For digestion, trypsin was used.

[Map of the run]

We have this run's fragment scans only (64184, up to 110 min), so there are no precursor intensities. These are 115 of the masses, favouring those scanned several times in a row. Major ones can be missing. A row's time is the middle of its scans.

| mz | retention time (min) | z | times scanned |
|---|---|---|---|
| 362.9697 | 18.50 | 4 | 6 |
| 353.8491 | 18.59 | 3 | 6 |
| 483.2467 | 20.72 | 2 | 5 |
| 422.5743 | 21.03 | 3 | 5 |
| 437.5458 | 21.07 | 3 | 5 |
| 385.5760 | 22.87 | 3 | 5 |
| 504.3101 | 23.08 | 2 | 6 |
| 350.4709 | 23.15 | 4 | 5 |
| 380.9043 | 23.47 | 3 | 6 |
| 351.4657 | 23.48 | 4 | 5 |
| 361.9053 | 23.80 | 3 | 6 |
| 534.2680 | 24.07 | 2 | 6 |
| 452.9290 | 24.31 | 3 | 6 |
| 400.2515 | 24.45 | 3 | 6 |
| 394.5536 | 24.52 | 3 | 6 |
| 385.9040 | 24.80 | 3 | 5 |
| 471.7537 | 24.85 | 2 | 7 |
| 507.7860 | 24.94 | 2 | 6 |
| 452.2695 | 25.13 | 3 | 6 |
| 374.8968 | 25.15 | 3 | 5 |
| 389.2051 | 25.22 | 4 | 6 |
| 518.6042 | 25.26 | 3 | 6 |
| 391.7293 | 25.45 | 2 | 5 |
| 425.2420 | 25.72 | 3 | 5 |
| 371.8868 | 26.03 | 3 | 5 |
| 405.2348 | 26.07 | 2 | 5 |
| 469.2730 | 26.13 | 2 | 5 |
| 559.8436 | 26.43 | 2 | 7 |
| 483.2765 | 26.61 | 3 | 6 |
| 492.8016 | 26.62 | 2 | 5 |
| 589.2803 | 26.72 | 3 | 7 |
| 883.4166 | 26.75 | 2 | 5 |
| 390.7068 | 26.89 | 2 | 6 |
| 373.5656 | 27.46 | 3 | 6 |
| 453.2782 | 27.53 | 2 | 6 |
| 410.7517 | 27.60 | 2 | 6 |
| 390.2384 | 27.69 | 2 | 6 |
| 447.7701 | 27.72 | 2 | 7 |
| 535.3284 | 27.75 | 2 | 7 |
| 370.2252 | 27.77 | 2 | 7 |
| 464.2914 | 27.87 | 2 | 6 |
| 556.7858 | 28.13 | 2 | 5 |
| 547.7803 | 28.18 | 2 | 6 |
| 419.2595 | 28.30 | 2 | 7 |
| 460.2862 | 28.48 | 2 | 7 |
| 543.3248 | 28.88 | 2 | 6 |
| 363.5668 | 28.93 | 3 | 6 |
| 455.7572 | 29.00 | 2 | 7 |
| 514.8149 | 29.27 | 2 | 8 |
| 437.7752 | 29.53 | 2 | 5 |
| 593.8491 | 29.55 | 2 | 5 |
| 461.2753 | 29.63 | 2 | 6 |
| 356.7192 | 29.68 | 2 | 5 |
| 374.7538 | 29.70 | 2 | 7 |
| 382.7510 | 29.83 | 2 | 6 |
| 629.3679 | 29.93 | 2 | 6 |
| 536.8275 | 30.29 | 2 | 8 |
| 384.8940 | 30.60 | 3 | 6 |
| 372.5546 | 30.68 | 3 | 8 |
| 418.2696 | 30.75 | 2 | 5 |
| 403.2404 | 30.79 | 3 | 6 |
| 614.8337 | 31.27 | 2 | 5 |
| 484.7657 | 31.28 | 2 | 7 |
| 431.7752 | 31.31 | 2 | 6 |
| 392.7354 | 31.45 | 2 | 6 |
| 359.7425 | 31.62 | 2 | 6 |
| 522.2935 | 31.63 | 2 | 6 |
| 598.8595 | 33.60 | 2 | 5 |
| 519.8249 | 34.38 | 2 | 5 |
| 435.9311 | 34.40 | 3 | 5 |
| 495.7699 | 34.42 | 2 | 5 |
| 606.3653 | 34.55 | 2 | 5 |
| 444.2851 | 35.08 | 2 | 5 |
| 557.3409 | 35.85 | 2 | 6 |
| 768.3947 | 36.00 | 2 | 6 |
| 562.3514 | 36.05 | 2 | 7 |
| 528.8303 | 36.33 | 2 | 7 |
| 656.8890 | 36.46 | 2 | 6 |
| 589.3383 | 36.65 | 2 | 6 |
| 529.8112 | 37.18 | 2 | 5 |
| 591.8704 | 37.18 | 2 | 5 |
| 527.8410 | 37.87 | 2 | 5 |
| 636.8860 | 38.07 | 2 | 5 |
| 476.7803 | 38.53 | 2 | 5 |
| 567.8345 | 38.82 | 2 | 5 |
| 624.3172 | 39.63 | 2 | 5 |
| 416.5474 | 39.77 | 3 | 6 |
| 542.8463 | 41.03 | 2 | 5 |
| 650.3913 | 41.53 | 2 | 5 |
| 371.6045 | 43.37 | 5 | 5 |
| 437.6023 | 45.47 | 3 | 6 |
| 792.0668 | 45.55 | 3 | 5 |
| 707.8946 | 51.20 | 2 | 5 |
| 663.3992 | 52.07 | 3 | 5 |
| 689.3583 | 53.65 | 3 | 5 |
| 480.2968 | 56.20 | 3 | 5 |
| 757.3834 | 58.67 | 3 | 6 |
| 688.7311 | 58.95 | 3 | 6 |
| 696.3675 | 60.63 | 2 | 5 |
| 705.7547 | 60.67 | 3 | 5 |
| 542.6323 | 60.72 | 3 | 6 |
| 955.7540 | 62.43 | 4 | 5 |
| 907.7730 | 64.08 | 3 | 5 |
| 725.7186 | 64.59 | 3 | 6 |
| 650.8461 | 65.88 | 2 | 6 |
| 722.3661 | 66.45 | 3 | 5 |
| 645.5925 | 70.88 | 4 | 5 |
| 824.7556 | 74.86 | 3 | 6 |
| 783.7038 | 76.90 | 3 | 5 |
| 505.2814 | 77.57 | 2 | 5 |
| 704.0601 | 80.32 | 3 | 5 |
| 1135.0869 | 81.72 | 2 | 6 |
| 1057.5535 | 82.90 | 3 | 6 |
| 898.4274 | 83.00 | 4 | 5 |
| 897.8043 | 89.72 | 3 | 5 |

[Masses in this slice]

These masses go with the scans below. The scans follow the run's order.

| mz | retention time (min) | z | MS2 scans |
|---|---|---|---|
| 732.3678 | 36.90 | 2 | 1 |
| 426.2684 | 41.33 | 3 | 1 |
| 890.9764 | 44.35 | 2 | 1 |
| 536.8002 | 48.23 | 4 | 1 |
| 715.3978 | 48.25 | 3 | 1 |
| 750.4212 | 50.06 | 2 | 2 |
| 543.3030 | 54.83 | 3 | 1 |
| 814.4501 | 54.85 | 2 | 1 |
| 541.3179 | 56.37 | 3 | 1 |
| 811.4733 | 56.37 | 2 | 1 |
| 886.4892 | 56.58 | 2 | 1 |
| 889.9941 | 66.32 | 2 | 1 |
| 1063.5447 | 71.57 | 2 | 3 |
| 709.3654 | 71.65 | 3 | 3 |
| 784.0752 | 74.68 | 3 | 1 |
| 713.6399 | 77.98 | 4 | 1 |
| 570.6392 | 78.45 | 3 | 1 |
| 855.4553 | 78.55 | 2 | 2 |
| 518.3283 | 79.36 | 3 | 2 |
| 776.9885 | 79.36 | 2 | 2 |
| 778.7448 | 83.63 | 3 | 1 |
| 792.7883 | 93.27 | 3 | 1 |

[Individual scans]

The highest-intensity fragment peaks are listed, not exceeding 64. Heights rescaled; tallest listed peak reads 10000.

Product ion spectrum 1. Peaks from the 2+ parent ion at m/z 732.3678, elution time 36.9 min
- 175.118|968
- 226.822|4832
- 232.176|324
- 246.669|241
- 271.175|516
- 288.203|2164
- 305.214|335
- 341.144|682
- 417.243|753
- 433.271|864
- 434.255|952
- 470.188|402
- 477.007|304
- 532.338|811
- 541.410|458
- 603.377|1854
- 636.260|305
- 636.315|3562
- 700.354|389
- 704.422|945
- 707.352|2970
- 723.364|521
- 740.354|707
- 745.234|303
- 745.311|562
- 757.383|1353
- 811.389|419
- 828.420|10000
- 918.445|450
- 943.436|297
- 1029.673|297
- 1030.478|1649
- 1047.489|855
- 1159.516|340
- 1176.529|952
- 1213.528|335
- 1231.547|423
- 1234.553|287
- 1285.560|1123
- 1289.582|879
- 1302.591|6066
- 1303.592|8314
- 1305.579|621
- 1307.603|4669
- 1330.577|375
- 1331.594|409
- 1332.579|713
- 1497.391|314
Plausible peptides: {"[+304.2071]-ESDAPNEELR": 0.99}
Assigned peaks: 175.12 y1 | 288.20 y2 | 417.24 y3 | 757.38 y6 | 828.42 y7 | 943.44 y8 | 1030.48 y9 | 434.26 b1 | 636.32 b3 | 707.35 b4 | 918.45 b6 | 1047.49 b7 | 1176.53 b8 | 271.18 y2-NH3 | 740.35 y6-NH3 | 811.39 y7-NH3 | 1159.52 b8-NH3 | 723.36 precursor-H2O^2+ | 341.14 int. PNE | 470.19 int. PNEE | 305.21 intact tag

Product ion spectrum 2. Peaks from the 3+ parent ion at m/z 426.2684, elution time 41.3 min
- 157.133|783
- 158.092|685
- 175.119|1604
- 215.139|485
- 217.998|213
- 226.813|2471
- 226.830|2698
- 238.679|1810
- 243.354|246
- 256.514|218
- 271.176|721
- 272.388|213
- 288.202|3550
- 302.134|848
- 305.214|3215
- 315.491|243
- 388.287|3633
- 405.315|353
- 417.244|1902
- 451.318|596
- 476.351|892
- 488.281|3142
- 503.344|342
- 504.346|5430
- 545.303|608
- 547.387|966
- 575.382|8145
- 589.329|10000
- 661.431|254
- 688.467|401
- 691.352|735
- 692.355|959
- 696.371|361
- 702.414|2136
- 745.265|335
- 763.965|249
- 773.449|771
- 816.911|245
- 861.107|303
Plausible peptides: {"K[+304.2071]AAITAEIR": 0.95, "[+304.2071]-KAAITAEIR": 0.05}
Assigned peaks, assuming the first: 175.12 y1 | 288.20 y2 | 417.24 y3 | 488.28 y4 | 589.33 y5 | 702.41 y6 | 773.45 y7 | 504.35 b2 | 575.38 b3 | 688.47 b4 | 158.09 y1-NH3 | 271.18 y2-NH3 | 405.32 a1 | 476.35 a2 | 547.39 a3 | 215.14 int. IT | 302.13 int. TAE | 305.21 intact tag

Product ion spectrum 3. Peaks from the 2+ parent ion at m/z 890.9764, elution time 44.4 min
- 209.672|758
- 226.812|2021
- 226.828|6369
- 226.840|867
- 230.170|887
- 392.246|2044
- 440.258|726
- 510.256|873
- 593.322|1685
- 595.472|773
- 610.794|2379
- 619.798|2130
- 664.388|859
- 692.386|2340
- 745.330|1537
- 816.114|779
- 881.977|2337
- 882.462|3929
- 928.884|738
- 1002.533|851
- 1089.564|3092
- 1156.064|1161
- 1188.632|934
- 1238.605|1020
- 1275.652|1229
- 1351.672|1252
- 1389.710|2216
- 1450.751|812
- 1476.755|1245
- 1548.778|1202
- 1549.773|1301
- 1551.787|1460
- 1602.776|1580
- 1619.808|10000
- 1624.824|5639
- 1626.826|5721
Plausible peptides: {"[+304.2071]-SNSVSNSGNSLVVGR": 0.99}
Assigned peaks: 1002.53 y10 | 1089.56 y11 | 1188.63 y12 | 1389.71 y14 | 392.25 b1 | 593.32 b3 | 692.39 b4 | 1238.61 b10 | 1351.67 b11 | 1450.75 b12 | 881.98 precursor-H2O^2+ | 882.46 precursor-NH3^2+

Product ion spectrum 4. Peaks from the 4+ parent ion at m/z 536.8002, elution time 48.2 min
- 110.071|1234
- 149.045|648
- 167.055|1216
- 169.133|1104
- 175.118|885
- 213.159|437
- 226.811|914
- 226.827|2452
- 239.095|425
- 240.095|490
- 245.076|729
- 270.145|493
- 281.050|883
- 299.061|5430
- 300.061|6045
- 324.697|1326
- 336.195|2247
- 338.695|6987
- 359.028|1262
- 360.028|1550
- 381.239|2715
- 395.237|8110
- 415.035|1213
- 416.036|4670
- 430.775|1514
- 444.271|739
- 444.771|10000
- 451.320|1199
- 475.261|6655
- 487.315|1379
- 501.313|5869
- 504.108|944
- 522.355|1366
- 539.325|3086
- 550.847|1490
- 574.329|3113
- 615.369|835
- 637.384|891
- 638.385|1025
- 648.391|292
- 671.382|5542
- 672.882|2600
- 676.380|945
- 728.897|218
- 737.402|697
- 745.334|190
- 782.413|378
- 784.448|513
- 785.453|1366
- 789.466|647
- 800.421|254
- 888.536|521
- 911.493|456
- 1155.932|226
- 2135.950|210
Plausible peptides: {"[+304.2071]-PHHIVIVEDEPVTQAR": 0.99}
Assigned peaks: 175.12 y1 | 475.26 y4 | 574.33 y5 | 671.38 y6 | 336.20 y6^2+ | 800.42 y7 | 539.33 b2 | 676.38 b3 | 338.70 b3^2+ | 789.47 b4 | 395.24 b4^2+ | 888.54 b5 | 444.77 b5^2+ | 501.31 b6^2+ | 550.85 b7^2+ | 615.37 b8^2+ | 672.88 b9^2+ | 737.40 b10^2+ | 782.41 y7-H2O | 648.39 a3 | 213.16 int. IV | 245.08 int. ED | 110.07 imm(H)

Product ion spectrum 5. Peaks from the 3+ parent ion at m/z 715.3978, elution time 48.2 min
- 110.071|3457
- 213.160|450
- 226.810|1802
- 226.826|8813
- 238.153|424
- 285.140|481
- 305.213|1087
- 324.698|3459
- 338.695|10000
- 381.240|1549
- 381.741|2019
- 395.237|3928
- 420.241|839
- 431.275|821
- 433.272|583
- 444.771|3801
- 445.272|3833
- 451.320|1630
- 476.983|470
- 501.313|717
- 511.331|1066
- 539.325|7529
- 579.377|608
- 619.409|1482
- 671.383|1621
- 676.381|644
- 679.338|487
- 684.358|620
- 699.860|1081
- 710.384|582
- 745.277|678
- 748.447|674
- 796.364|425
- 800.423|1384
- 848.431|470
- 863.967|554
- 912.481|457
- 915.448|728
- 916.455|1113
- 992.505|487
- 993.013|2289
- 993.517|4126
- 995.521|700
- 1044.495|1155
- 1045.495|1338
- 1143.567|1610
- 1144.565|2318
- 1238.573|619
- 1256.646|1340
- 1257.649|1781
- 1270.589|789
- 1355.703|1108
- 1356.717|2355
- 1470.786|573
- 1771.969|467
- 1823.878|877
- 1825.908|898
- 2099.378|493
Same neutral mass as scan 4, in a different charge state and at about the same time. The peaks in common include scan 4's b2, b3, b3^2+, b4^2+, b5^2+, b6^2+, y6 and y7.
Plausible peptides: {"[+304.2071]-PHHIVIVEDEPVTQAR": 0.99}
Assigned peaks: 671.38 y6 | 800.42 y7 | 915.45 y8 | 1044.50 y9 | 1143.57 y10 | 1256.65 y11 | 1355.70 y12 | 539.33 b2 | 676.38 b3 | 338.70 b3^2+ | 395.24 b4^2+ | 444.77 b5^2+ | 501.31 b6^2+ | 511.33 a2 | 213.16 int. IV | 110.07 imm(H) | 305.21 intact tag | 445.27 b5^2+ isotope | 1045.50 y9 isotope | 1257.65 y11 isotope

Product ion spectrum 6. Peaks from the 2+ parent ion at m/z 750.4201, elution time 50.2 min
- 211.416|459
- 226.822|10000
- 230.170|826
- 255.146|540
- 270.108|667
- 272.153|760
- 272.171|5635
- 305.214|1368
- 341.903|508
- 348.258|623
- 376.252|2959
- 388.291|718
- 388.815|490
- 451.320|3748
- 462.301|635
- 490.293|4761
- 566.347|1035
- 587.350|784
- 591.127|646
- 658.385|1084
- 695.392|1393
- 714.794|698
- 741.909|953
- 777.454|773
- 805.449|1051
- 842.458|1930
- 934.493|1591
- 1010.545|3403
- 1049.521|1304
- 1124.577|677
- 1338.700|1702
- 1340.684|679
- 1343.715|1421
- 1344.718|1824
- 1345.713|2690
Plausible peptides: {"[+304.2071]-ANPAFEDK[+304.2071]": 0.99}
Assigned peaks: 451.32 y1 | 566.35 y2 | 695.39 y3 | 842.46 y4 | 1010.55 y6 | 376.25 b1 | 490.29 b2 | 587.35 b3 | 658.39 b4 | 805.45 b5 | 934.49 b6 | 1049.52 b7 | 348.26 a1 | 462.30 a2 | 777.45 a5 | 741.91 precursor-NH3^2+ | 305.21 intact tag

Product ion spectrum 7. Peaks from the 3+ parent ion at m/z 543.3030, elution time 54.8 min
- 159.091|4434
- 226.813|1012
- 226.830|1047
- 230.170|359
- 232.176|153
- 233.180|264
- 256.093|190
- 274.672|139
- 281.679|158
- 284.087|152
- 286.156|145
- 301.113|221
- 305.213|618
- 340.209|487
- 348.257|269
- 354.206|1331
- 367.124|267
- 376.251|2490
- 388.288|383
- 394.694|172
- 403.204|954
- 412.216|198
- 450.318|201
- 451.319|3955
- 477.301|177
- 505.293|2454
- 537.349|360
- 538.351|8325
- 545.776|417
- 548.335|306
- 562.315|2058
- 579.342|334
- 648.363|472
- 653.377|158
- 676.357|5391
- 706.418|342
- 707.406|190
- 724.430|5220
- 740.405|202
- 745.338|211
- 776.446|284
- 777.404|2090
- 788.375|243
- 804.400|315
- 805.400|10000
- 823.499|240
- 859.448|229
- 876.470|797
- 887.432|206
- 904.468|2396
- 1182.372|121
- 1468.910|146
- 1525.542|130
Plausible peptides: {"[+304.2071]-AEGNEVWSK[+304.2071]": 0.99}
Assigned peaks: 451.32 y1 | 538.35 y2 | 724.43 y3 | 823.50 y4 | 376.25 b1 | 505.29 b2 | 562.32 b3 | 676.36 b4 | 805.40 b5 | 904.47 b6 | 706.42 y3-H2O | 707.41 y3-NH3 | 354.21 y3-NH3^2+ | 788.38 b5-NH3 | 348.26 a1 | 477.30 a2 | 648.36 a4 | 777.40 a5 | 876.47 a6 | 286.16 int. VW | 301.11 int. EGN | 159.09 imm(W) | 305.21 intact tag

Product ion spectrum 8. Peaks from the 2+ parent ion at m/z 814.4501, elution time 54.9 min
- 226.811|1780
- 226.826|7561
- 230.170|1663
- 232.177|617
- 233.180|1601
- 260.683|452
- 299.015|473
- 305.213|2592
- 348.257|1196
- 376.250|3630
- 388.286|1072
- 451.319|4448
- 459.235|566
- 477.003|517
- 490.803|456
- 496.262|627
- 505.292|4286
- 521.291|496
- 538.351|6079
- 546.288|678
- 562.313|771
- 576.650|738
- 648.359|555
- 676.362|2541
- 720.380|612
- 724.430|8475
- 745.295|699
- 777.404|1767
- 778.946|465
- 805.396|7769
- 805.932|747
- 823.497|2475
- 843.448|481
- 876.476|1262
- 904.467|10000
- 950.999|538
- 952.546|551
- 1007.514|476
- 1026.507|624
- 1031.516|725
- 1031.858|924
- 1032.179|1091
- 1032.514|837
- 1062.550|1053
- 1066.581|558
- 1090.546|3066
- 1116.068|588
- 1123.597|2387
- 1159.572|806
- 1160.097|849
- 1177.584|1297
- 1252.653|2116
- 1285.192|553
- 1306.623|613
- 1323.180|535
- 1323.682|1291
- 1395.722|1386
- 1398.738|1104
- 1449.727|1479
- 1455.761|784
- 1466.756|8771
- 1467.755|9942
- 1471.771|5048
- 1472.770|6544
The same neutral mass as scan 7, at another charge and at about the same time. The peaks in common include scan 7's b3, b4, b5, b6, y1, y2, y3 and y4.
Plausible peptides: {"[+304.2071]-AEGNEVWSK[+304.2071]": 0.99}
Assigned peaks: 451.32 y1 | 538.35 y2 | 724.43 y3 | 823.50 y4 | 952.55 y5 | 1066.58 y6 | 1123.60 y7 | 1252.65 y8 | 376.25 b1 | 505.29 b2 | 562.31 b3 | 676.36 b4 | 805.40 b5 | 904.47 b6 | 1090.55 b7 | 1177.58 b8 | 1159.57 b8-H2O | 348.26 a1 | 648.36 a4 | 777.40 a5 | 876.48 a6 | 1062.55 a7 | 805.93 precursor-NH3^2+ | 305.21 intact tag

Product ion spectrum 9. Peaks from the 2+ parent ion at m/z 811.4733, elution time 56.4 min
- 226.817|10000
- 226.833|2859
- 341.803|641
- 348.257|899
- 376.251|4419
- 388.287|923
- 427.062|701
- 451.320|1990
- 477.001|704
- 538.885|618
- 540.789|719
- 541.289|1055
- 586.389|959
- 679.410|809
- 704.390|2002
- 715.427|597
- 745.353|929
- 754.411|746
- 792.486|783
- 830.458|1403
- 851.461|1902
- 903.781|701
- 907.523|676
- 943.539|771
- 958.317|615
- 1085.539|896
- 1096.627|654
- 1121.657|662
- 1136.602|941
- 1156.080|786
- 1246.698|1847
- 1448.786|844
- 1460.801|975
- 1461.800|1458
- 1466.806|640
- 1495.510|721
Plausible peptides: {"[+304.2071]-APIEDINNK[+304.2071]": 0.99}
Assigned peaks: 451.32 y1 | 679.41 y3 | 792.49 y4 | 907.52 y5 | 1246.70 y8 | 376.25 b1 | 586.39 b3 | 715.43 b4 | 830.46 b5 | 943.54 b6 | 348.26 a1

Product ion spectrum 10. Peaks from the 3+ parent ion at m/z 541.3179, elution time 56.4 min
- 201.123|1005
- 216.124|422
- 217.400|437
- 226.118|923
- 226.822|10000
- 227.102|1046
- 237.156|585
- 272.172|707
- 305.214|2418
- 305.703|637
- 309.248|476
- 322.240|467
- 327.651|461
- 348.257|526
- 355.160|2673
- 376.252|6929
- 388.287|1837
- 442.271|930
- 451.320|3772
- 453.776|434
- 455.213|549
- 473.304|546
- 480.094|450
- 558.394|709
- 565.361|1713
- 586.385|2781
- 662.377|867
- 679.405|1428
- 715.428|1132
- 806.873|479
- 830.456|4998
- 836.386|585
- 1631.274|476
The same neutral mass as scan 9, in a different charge state and at about the same time. Recurring here: that scan's b1, b3, b4, b5, y1 and y3.
Plausible peptides: {"[+304.2071]-APIEDINNK[+304.2071]": 0.99}
Assigned peaks: 451.32 y1 | 565.36 y2 | 679.41 y3 | 376.25 b1 | 473.30 b2 | 586.39 b3 | 715.43 b4 | 830.46 b5 | 662.38 y3-NH3 | 348.26 a1 | 558.39 a3 | 455.21 int. PIED | 305.21 intact tag

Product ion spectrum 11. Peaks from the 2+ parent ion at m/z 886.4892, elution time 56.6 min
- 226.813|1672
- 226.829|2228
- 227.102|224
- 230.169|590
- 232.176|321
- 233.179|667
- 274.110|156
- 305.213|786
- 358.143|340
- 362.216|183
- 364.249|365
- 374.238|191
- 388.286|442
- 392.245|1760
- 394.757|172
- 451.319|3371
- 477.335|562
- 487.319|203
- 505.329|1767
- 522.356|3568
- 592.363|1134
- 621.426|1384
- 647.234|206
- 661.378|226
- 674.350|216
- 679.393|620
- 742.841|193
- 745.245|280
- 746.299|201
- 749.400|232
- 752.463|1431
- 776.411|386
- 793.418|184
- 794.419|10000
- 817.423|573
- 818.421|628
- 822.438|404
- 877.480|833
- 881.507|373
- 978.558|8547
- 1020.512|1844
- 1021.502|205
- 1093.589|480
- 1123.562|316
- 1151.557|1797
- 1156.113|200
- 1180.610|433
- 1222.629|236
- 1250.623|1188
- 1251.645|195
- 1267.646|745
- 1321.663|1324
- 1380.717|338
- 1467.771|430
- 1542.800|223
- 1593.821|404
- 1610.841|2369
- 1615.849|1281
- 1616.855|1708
Plausible peptides: {"[+304.2071]-SISSDPEMVAK[+304.2071]": 0.99}
Assigned peaks: 451.32 y1 | 522.36 y2 | 621.43 y3 | 752.46 y4 | 881.51 y5 | 978.56 y6 | 1093.59 y7 | 1180.61 y8 | 1267.65 y9 | 392.25 b1 | 505.33 b2 | 592.36 b3 | 679.39 b4 | 794.42 b5 | 1020.51 b7 | 1151.56 b8 | 1250.62 b9 | 1321.66 b10 | 487.32 b2-H2O | 661.38 b4-H2O | 776.41 b5-H2O | 364.25 a1 | 477.34 a2 | 1123.56 a8 | 1222.63 a9 | 877.48 precursor-H2O^2+ | 227.10 int. PE | 358.14 int. PEM | 305.21 intact tag

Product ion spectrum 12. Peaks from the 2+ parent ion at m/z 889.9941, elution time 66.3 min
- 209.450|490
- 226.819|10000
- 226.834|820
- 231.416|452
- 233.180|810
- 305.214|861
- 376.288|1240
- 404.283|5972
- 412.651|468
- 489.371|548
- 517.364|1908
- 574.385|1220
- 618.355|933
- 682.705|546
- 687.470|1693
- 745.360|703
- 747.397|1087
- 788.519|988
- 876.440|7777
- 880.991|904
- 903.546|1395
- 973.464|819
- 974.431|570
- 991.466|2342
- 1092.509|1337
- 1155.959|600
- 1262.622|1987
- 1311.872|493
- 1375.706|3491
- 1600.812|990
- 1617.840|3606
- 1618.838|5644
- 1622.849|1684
Plausible peptides: {"[+304.2071]-VIGITN[+0.9840]EEAISTAR": 0.99}
Assigned peaks: 618.36 y6 | 747.40 y7 | 876.44 y8 | 991.47 y9 | 1092.51 y10 | 1262.62 y12 | 1375.71 y13 | 404.28 b1 | 517.36 b2 | 574.39 b3 | 687.47 b4 | 788.52 b5 | 903.55 b6 | 973.46 y9-H2O | 974.43 y9-NH3 | 376.29 a1 | 489.37 a2 | 880.99 precursor-H2O^2+ | 305.21 intact tag

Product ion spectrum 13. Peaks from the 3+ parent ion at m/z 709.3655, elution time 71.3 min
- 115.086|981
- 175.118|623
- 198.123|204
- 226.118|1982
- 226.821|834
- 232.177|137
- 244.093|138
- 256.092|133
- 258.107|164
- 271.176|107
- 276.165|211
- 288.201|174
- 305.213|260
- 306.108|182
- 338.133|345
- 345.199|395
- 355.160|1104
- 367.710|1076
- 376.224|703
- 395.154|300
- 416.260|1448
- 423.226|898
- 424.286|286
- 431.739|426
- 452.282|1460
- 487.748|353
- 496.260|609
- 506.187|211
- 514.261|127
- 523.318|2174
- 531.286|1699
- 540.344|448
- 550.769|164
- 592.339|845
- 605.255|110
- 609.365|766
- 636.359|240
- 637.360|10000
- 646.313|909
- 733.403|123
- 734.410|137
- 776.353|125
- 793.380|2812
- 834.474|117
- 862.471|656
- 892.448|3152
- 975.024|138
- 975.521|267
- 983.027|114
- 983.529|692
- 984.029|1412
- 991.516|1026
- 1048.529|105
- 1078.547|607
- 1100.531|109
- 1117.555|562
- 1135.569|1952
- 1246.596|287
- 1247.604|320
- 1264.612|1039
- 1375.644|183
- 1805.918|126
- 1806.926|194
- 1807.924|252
Plausible peptides: {"[+304.2071]-FANPQEGSVVFDDQIR": 0.99}
Assigned peaks: 175.12 y1 | 288.20 y2 | 416.26 y3 | 531.29 y4 | 646.31 y5 | 793.38 y6 | 892.45 y7 | 496.26 y8^2+ | 1078.55 y9 | 1264.61 y11 | 452.28 b1 | 523.32 b2 | 637.36 b3 | 734.41 b4 | 862.47 b5 | 991.52 b6 | 1048.53 b7 | 1135.57 b8 | 271.18 y2-NH3 | 514.26 y4-NH3 | 776.35 y6-NH3 | 487.75 y8-NH3^2+ | 1246.60 y11-H2O | 1375.64 y12-NH3 | 1117.56 b8-H2O | 424.29 a1 | 609.37 a3 | 834.47 a5 | 198.12 int. PQ-CO | 226.12 int. PQ | 244.09 int. DQ | 258.11 int. QE | 355.16 int. PQE | 506.19 int. FDDQ | 305.21 intact tag | 1247.60 y11-H2O isotope

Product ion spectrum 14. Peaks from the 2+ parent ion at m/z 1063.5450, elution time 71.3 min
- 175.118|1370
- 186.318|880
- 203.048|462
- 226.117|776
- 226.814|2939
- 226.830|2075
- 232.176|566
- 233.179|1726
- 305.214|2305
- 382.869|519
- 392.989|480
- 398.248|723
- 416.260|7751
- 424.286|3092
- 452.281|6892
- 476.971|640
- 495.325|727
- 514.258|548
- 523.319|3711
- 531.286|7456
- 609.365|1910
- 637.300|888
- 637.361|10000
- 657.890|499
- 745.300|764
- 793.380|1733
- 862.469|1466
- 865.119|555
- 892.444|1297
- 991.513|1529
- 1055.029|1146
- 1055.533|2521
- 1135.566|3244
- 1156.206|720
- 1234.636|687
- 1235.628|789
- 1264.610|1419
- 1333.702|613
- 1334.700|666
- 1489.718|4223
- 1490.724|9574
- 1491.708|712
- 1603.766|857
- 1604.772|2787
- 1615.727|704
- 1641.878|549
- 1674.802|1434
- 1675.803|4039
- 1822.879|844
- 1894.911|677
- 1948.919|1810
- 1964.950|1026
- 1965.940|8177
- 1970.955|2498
Same neutral mass as scan 13, in a different charge state and at about the same time. The peaks in common include scan 13's b6, b8, y1, y3, y4, y6, y7 and y11.
Plausible peptides: {"[+304.2071]-FANPQEGSVVFDDQIR": 0.99}
Assigned peaks: 175.12 y1 | 416.26 y3 | 531.29 y4 | 793.38 y6 | 892.44 y7 | 1264.61 y11 | 1489.72 y13 | 1603.77 y14 | 1674.80 y15 | 452.28 b1 | 523.32 b2 | 637.36 b3 | 862.47 b5 | 991.51 b6 | 1135.57 b8 | 1234.64 b9 | 1333.70 b10 | 398.25 y3-H2O | 514.26 y4-NH3 | 424.29 a1 | 495.33 a2 | 609.37 a3 | 1055.03 precursor-NH3^2+ | 226.12 int. PQ | 305.21 intact tag | 1055.53 precursor-NH3^2+ isotope | 1334.70 b10 isotope

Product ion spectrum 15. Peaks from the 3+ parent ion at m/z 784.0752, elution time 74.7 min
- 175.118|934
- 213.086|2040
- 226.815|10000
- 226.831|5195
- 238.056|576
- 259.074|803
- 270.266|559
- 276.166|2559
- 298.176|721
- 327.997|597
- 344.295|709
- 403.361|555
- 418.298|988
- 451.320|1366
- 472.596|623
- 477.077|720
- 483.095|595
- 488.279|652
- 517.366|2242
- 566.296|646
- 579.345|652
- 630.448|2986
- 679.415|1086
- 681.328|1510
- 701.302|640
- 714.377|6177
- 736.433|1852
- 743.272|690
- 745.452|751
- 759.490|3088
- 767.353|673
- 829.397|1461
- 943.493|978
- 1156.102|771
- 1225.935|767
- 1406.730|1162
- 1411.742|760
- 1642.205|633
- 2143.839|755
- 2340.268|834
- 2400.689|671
Plausible peptides: {"[+304.2071]-LVIEM[+15.9949]ETNGTIDPEEAIR": 0.90}
Assigned peaks: 175.12 y1 | 488.28 y4 | 714.38 y6 | 829.40 y7 | 418.30 b1 | 517.37 b2 | 630.45 b3 | 759.49 b4

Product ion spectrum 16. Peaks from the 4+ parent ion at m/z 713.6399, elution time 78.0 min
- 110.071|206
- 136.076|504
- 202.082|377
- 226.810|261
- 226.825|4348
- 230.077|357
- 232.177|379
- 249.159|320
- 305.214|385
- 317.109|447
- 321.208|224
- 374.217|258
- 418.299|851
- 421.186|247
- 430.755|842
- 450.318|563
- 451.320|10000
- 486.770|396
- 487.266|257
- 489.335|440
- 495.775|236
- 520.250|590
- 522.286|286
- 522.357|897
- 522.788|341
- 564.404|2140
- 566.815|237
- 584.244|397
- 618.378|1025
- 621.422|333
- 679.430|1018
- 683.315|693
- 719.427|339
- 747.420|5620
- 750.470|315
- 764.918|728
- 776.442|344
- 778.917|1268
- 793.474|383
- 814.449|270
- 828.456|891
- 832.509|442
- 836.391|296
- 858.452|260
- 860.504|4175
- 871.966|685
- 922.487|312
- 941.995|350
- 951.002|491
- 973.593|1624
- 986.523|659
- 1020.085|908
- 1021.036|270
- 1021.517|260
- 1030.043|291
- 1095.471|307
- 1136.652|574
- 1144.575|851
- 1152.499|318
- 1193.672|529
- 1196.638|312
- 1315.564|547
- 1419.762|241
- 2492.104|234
Plausible peptides: {"[+304.2071]-LAEEIIYGPEHVSTGASNDIK[+304.2071]": 0.99}
Assigned peaks: 451.32 y1 | 564.40 y2 | 679.43 y3 | 793.47 y4 | 1196.64 y9 | 858.45 y14^2+ | 418.30 b1 | 489.34 b2 | 618.38 b3 | 747.42 b4 | 860.50 b5 | 973.59 b6 | 1136.65 b7 | 1193.67 b8 | 1419.76 b10 | 778.92 b11^2+ | 828.46 b12^2+ | 871.97 b13^2+ | 922.49 b14^2+ | 951.00 b15^2+ | 986.52 b16^2+ | 1030.04 b17^2+ | 1144.58 b19^2+ | 776.44 y4-NH3 | 495.78 y7-H2O^2+ | 942.00 b15-H2O^2+ | 1021.04 b17-H2O^2+ | 719.43 a4 | 832.51 a5 | 202.08 int. SN | 230.08 int. ND | 317.11 int. SND | 421.19 int. GPEH | 110.07 imm(H) | 136.08 imm(Y) | 305.21 intact tag

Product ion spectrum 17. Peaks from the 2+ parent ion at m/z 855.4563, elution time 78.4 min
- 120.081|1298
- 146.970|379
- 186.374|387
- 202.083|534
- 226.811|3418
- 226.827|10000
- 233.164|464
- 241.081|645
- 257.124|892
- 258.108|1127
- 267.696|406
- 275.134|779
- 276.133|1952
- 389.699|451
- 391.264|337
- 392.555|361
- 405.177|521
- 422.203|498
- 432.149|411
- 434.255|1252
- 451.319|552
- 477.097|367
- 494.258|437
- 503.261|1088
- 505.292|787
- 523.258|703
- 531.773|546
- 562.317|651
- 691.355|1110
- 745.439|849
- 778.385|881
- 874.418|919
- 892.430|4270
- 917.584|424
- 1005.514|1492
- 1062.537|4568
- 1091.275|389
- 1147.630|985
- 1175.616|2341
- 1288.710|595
Plausible peptides: {"[+304.2071]-EAGESNIGIIFQQ": 0.99}
Assigned peaks: 275.13 y2 | 422.20 y3 | 434.26 b1 | 505.29 b2 | 562.32 b3 | 691.36 b4 | 778.39 b5 | 892.43 b6 | 1005.51 b7 | 1062.54 b8 | 1175.62 b9 | 1288.71 b10 | 257.12 y2-H2O | 258.11 y2-NH3 | 405.18 y3-NH3 | 874.42 b6-H2O | 1147.63 a9 | 202.08 int. SN | 276.13 int. FQ | 120.08 imm(F)

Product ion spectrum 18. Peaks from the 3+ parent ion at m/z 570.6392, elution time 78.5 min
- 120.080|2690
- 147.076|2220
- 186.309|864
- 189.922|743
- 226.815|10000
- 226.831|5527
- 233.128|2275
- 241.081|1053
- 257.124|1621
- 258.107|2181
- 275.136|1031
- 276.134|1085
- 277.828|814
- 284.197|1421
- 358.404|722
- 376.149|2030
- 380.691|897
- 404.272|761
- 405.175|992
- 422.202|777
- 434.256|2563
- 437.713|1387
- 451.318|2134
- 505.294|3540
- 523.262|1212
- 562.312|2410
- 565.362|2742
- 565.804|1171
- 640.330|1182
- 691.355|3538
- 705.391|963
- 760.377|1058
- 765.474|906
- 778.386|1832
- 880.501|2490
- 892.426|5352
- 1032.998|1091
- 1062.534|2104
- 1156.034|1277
The same neutral mass as scan 17, in a different charge state and at about the same time. The peaks in common include scan 17's b2, b3, b4, b5, b6, b8, y2 and y3.
Plausible peptides: {"[+304.2071]-EAGESNIGIIFQQ": 0.99}
Assigned peaks: 147.08 y1 | 275.14 y2 | 422.20 y3 | 705.39 y6 | 434.26 b1 | 505.29 b2 | 562.31 b3 | 691.36 b4 | 778.39 b5 | 892.43 b6 | 1062.53 b8 | 257.12 y2-H2O | 258.11 y2-NH3 | 405.18 y3-NH3 | 760.38 b5-H2O | 276.13 int. FQ | 284.20 int. IGI | 120.08 imm(F)

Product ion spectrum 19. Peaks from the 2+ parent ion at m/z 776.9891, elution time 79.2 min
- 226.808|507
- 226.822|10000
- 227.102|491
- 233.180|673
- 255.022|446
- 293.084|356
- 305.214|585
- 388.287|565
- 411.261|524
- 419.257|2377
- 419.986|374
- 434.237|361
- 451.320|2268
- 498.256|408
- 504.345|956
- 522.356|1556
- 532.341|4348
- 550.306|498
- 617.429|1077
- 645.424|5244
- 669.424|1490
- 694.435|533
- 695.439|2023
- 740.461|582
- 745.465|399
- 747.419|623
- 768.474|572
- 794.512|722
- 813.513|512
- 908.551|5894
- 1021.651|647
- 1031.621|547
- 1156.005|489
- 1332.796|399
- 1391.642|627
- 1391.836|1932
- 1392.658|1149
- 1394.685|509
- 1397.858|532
Plausible peptides: {"[+304.2071]-NLLPAAFAK[+304.2071]": 0.99}
Assigned peaks: 451.32 y1 | 522.36 y2 | 669.42 y3 | 740.46 y4 | 908.55 y6 | 419.26 b1 | 532.34 b2 | 645.42 b3 | 813.51 b5 | 1031.62 b7 | 504.35 a2 | 617.43 a3 | 768.47 precursor-NH3^2+ | 305.21 intact tag

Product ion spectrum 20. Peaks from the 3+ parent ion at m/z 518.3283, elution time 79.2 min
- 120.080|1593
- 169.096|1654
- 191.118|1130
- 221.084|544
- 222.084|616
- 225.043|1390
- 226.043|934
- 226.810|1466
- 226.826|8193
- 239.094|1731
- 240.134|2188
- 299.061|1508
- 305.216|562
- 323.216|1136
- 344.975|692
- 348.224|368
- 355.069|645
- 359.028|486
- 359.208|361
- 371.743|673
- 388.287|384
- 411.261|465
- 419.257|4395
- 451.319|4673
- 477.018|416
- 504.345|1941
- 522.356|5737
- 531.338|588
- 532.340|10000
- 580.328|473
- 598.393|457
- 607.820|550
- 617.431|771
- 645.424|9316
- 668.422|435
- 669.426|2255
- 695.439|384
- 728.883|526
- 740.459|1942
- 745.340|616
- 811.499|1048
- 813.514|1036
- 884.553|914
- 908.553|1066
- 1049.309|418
The same neutral mass as scan 19, in a different charge state and at about the same time. Recurring here: scan 19's b2, b3, b5, y1, y2, y3, y4 and y6.
Plausible peptides: {"[+304.2071]-NLLPAAFAK[+304.2071]": 0.99}
Assigned peaks: 451.32 y1 | 522.36 y2 | 669.43 y3 | 740.46 y4 | 811.50 y5 | 908.55 y6 | 419.26 b1 | 532.34 b2 | 645.42 b3 | 813.51 b5 | 884.55 b6 | 504.35 a2 | 617.43 a3 | 169.10 int. PA | 240.13 int. PAA | 120.08 imm(F) | 305.22 intact tag

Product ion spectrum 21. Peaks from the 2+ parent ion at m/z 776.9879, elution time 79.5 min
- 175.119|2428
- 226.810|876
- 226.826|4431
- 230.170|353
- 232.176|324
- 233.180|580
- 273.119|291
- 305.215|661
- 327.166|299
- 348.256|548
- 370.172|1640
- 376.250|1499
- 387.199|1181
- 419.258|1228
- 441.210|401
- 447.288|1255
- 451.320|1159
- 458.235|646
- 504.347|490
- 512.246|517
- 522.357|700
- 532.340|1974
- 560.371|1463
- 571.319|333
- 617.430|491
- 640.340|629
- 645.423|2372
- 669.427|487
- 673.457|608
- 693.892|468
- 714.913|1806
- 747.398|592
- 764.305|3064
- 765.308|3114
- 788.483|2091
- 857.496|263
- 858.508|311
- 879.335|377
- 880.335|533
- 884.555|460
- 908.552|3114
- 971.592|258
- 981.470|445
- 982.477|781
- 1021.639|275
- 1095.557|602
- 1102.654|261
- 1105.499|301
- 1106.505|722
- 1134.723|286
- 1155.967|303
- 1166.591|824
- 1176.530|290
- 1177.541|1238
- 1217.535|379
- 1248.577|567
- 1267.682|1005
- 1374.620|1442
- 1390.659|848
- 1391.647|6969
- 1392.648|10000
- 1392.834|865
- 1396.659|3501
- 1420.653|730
Same neutral mass as scan 20, in a different charge state and at about the same time. The peaks in common include that scan's b1, b2, b3, b6, y1, y2, y3 and y6.
Plausible peptides: {"[+304.2071]-NLLPAAFAK[+304.2071]": 0.99}
Assigned peaks: 451.32 y1 | 522.36 y2 | 669.43 y3 | 908.55 y6 | 1021.64 y7 | 1134.72 y8 | 419.26 b1 | 532.34 b2 | 645.42 b3 | 884.56 b6 | 1102.65 b8 | 504.35 a2 | 617.43 a3 | 305.22 intact tag

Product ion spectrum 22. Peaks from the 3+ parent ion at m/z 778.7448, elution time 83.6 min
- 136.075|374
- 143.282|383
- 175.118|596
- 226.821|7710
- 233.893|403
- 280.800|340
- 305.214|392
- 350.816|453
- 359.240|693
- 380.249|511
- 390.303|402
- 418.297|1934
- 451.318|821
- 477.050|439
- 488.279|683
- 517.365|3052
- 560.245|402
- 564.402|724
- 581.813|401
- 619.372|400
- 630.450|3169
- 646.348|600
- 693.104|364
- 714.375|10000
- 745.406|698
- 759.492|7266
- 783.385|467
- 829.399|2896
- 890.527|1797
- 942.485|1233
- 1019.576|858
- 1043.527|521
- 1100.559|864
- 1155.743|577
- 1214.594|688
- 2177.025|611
Relative to scan 15, this peptide measures about 15.99 Da lighter. Shared peaks include that scan's b1, b2, b3, b4, y1, y4, y6 and y7.
Plausible peptides: {"[+304.2071]-LVIEMETNGTIDPEEAIR": 0.99}
Assigned peaks: 175.12 y1 | 359.24 y3 | 488.28 y4 | 714.38 y6 | 829.40 y7 | 942.49 y8 | 1043.53 y9 | 1100.56 y10 | 1214.59 y11 | 418.30 b1 | 517.37 b2 | 630.45 b3 | 759.49 b4 | 890.53 b5 | 1019.58 b6 | 390.30 a1 | 305.21 intact tag

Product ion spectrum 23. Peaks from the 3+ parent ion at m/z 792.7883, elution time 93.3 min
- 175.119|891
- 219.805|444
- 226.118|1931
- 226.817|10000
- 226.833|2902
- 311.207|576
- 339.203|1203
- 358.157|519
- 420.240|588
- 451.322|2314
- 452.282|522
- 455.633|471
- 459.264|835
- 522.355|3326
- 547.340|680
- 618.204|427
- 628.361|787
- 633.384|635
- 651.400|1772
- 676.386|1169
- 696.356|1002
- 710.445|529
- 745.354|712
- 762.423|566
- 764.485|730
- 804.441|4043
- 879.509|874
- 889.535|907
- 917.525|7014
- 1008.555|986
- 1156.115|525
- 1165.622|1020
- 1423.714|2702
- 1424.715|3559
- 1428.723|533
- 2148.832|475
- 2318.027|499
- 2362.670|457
Plausible peptides: {"[+304.2071]-ELEQLPQLLEDLEAK[+304.2071]": 0.99}
Assigned peaks: 451.32 y1 | 522.36 y2 | 651.40 y3 | 764.49 y4 | 879.51 y5 | 1008.56 y6 | 547.34 b2 | 676.39 b3 | 804.44 b4 | 917.53 b5 | 633.38 y3-H2O | 889.54 a5 | 339.20 int. QLP | 696.36 int. PQLLED

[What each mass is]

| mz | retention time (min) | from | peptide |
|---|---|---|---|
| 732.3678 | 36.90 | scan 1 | [+304.2071]-ESDAPNEELR |
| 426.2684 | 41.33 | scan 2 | K[+304.2071]AAITAEIR (site uncertain) |
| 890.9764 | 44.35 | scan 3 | [+304.2071]-SNSVSNSGNSLVVGR |
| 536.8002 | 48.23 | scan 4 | [+304.2071]-PHHIVIVEDEPVTQAR |
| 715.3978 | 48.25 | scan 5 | [+304.2071]-PHHIVIVEDEPVTQAR |
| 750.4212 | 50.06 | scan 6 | [+304.2071]-ANPAFEDK[+304.2071] |
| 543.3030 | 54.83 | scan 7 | [+304.2071]-AEGNEVWSK[+304.2071] |
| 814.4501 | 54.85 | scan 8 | [+304.2071]-AEGNEVWSK[+304.2071] |
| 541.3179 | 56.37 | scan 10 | [+304.2071]-APIEDINNK[+304.2071] |
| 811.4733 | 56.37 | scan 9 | [+304.2071]-APIEDINNK[+304.2071] |
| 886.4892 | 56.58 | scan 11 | [+304.2071]-SISSDPEMVAK[+304.2071] |
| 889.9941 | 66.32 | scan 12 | [+304.2071]-VIGITN[+0.9840]EEAISTAR |
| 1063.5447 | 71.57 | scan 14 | [+304.2071]-FANPQEGSVVFDDQIR |
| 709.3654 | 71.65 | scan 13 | [+304.2071]-FANPQEGSVVFDDQIR |
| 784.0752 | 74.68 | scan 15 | [+304.2071]-LVIEM[+15.9949]ETNGTIDPEEAIR |
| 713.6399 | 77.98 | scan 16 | [+304.2071]-LAEEIIYGPEHVSTGASNDIK[+304.2071] |
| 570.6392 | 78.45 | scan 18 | [+304.2071]-EAGESNIGIIFQQ |
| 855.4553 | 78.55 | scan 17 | [+304.2071]-EAGESNIGIIFQQ |
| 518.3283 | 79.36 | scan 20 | [+304.2071]-NLLPAAFAK[+304.2071] |
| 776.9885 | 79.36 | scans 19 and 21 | [+304.2071]-NLLPAAFAK[+304.2071] |
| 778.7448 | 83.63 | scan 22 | [+304.2071]-LVIEMETNGTIDPEEAIR |
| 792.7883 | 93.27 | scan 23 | [+304.2071]-ELEQLPQLLEDLEAK[+304.2071] |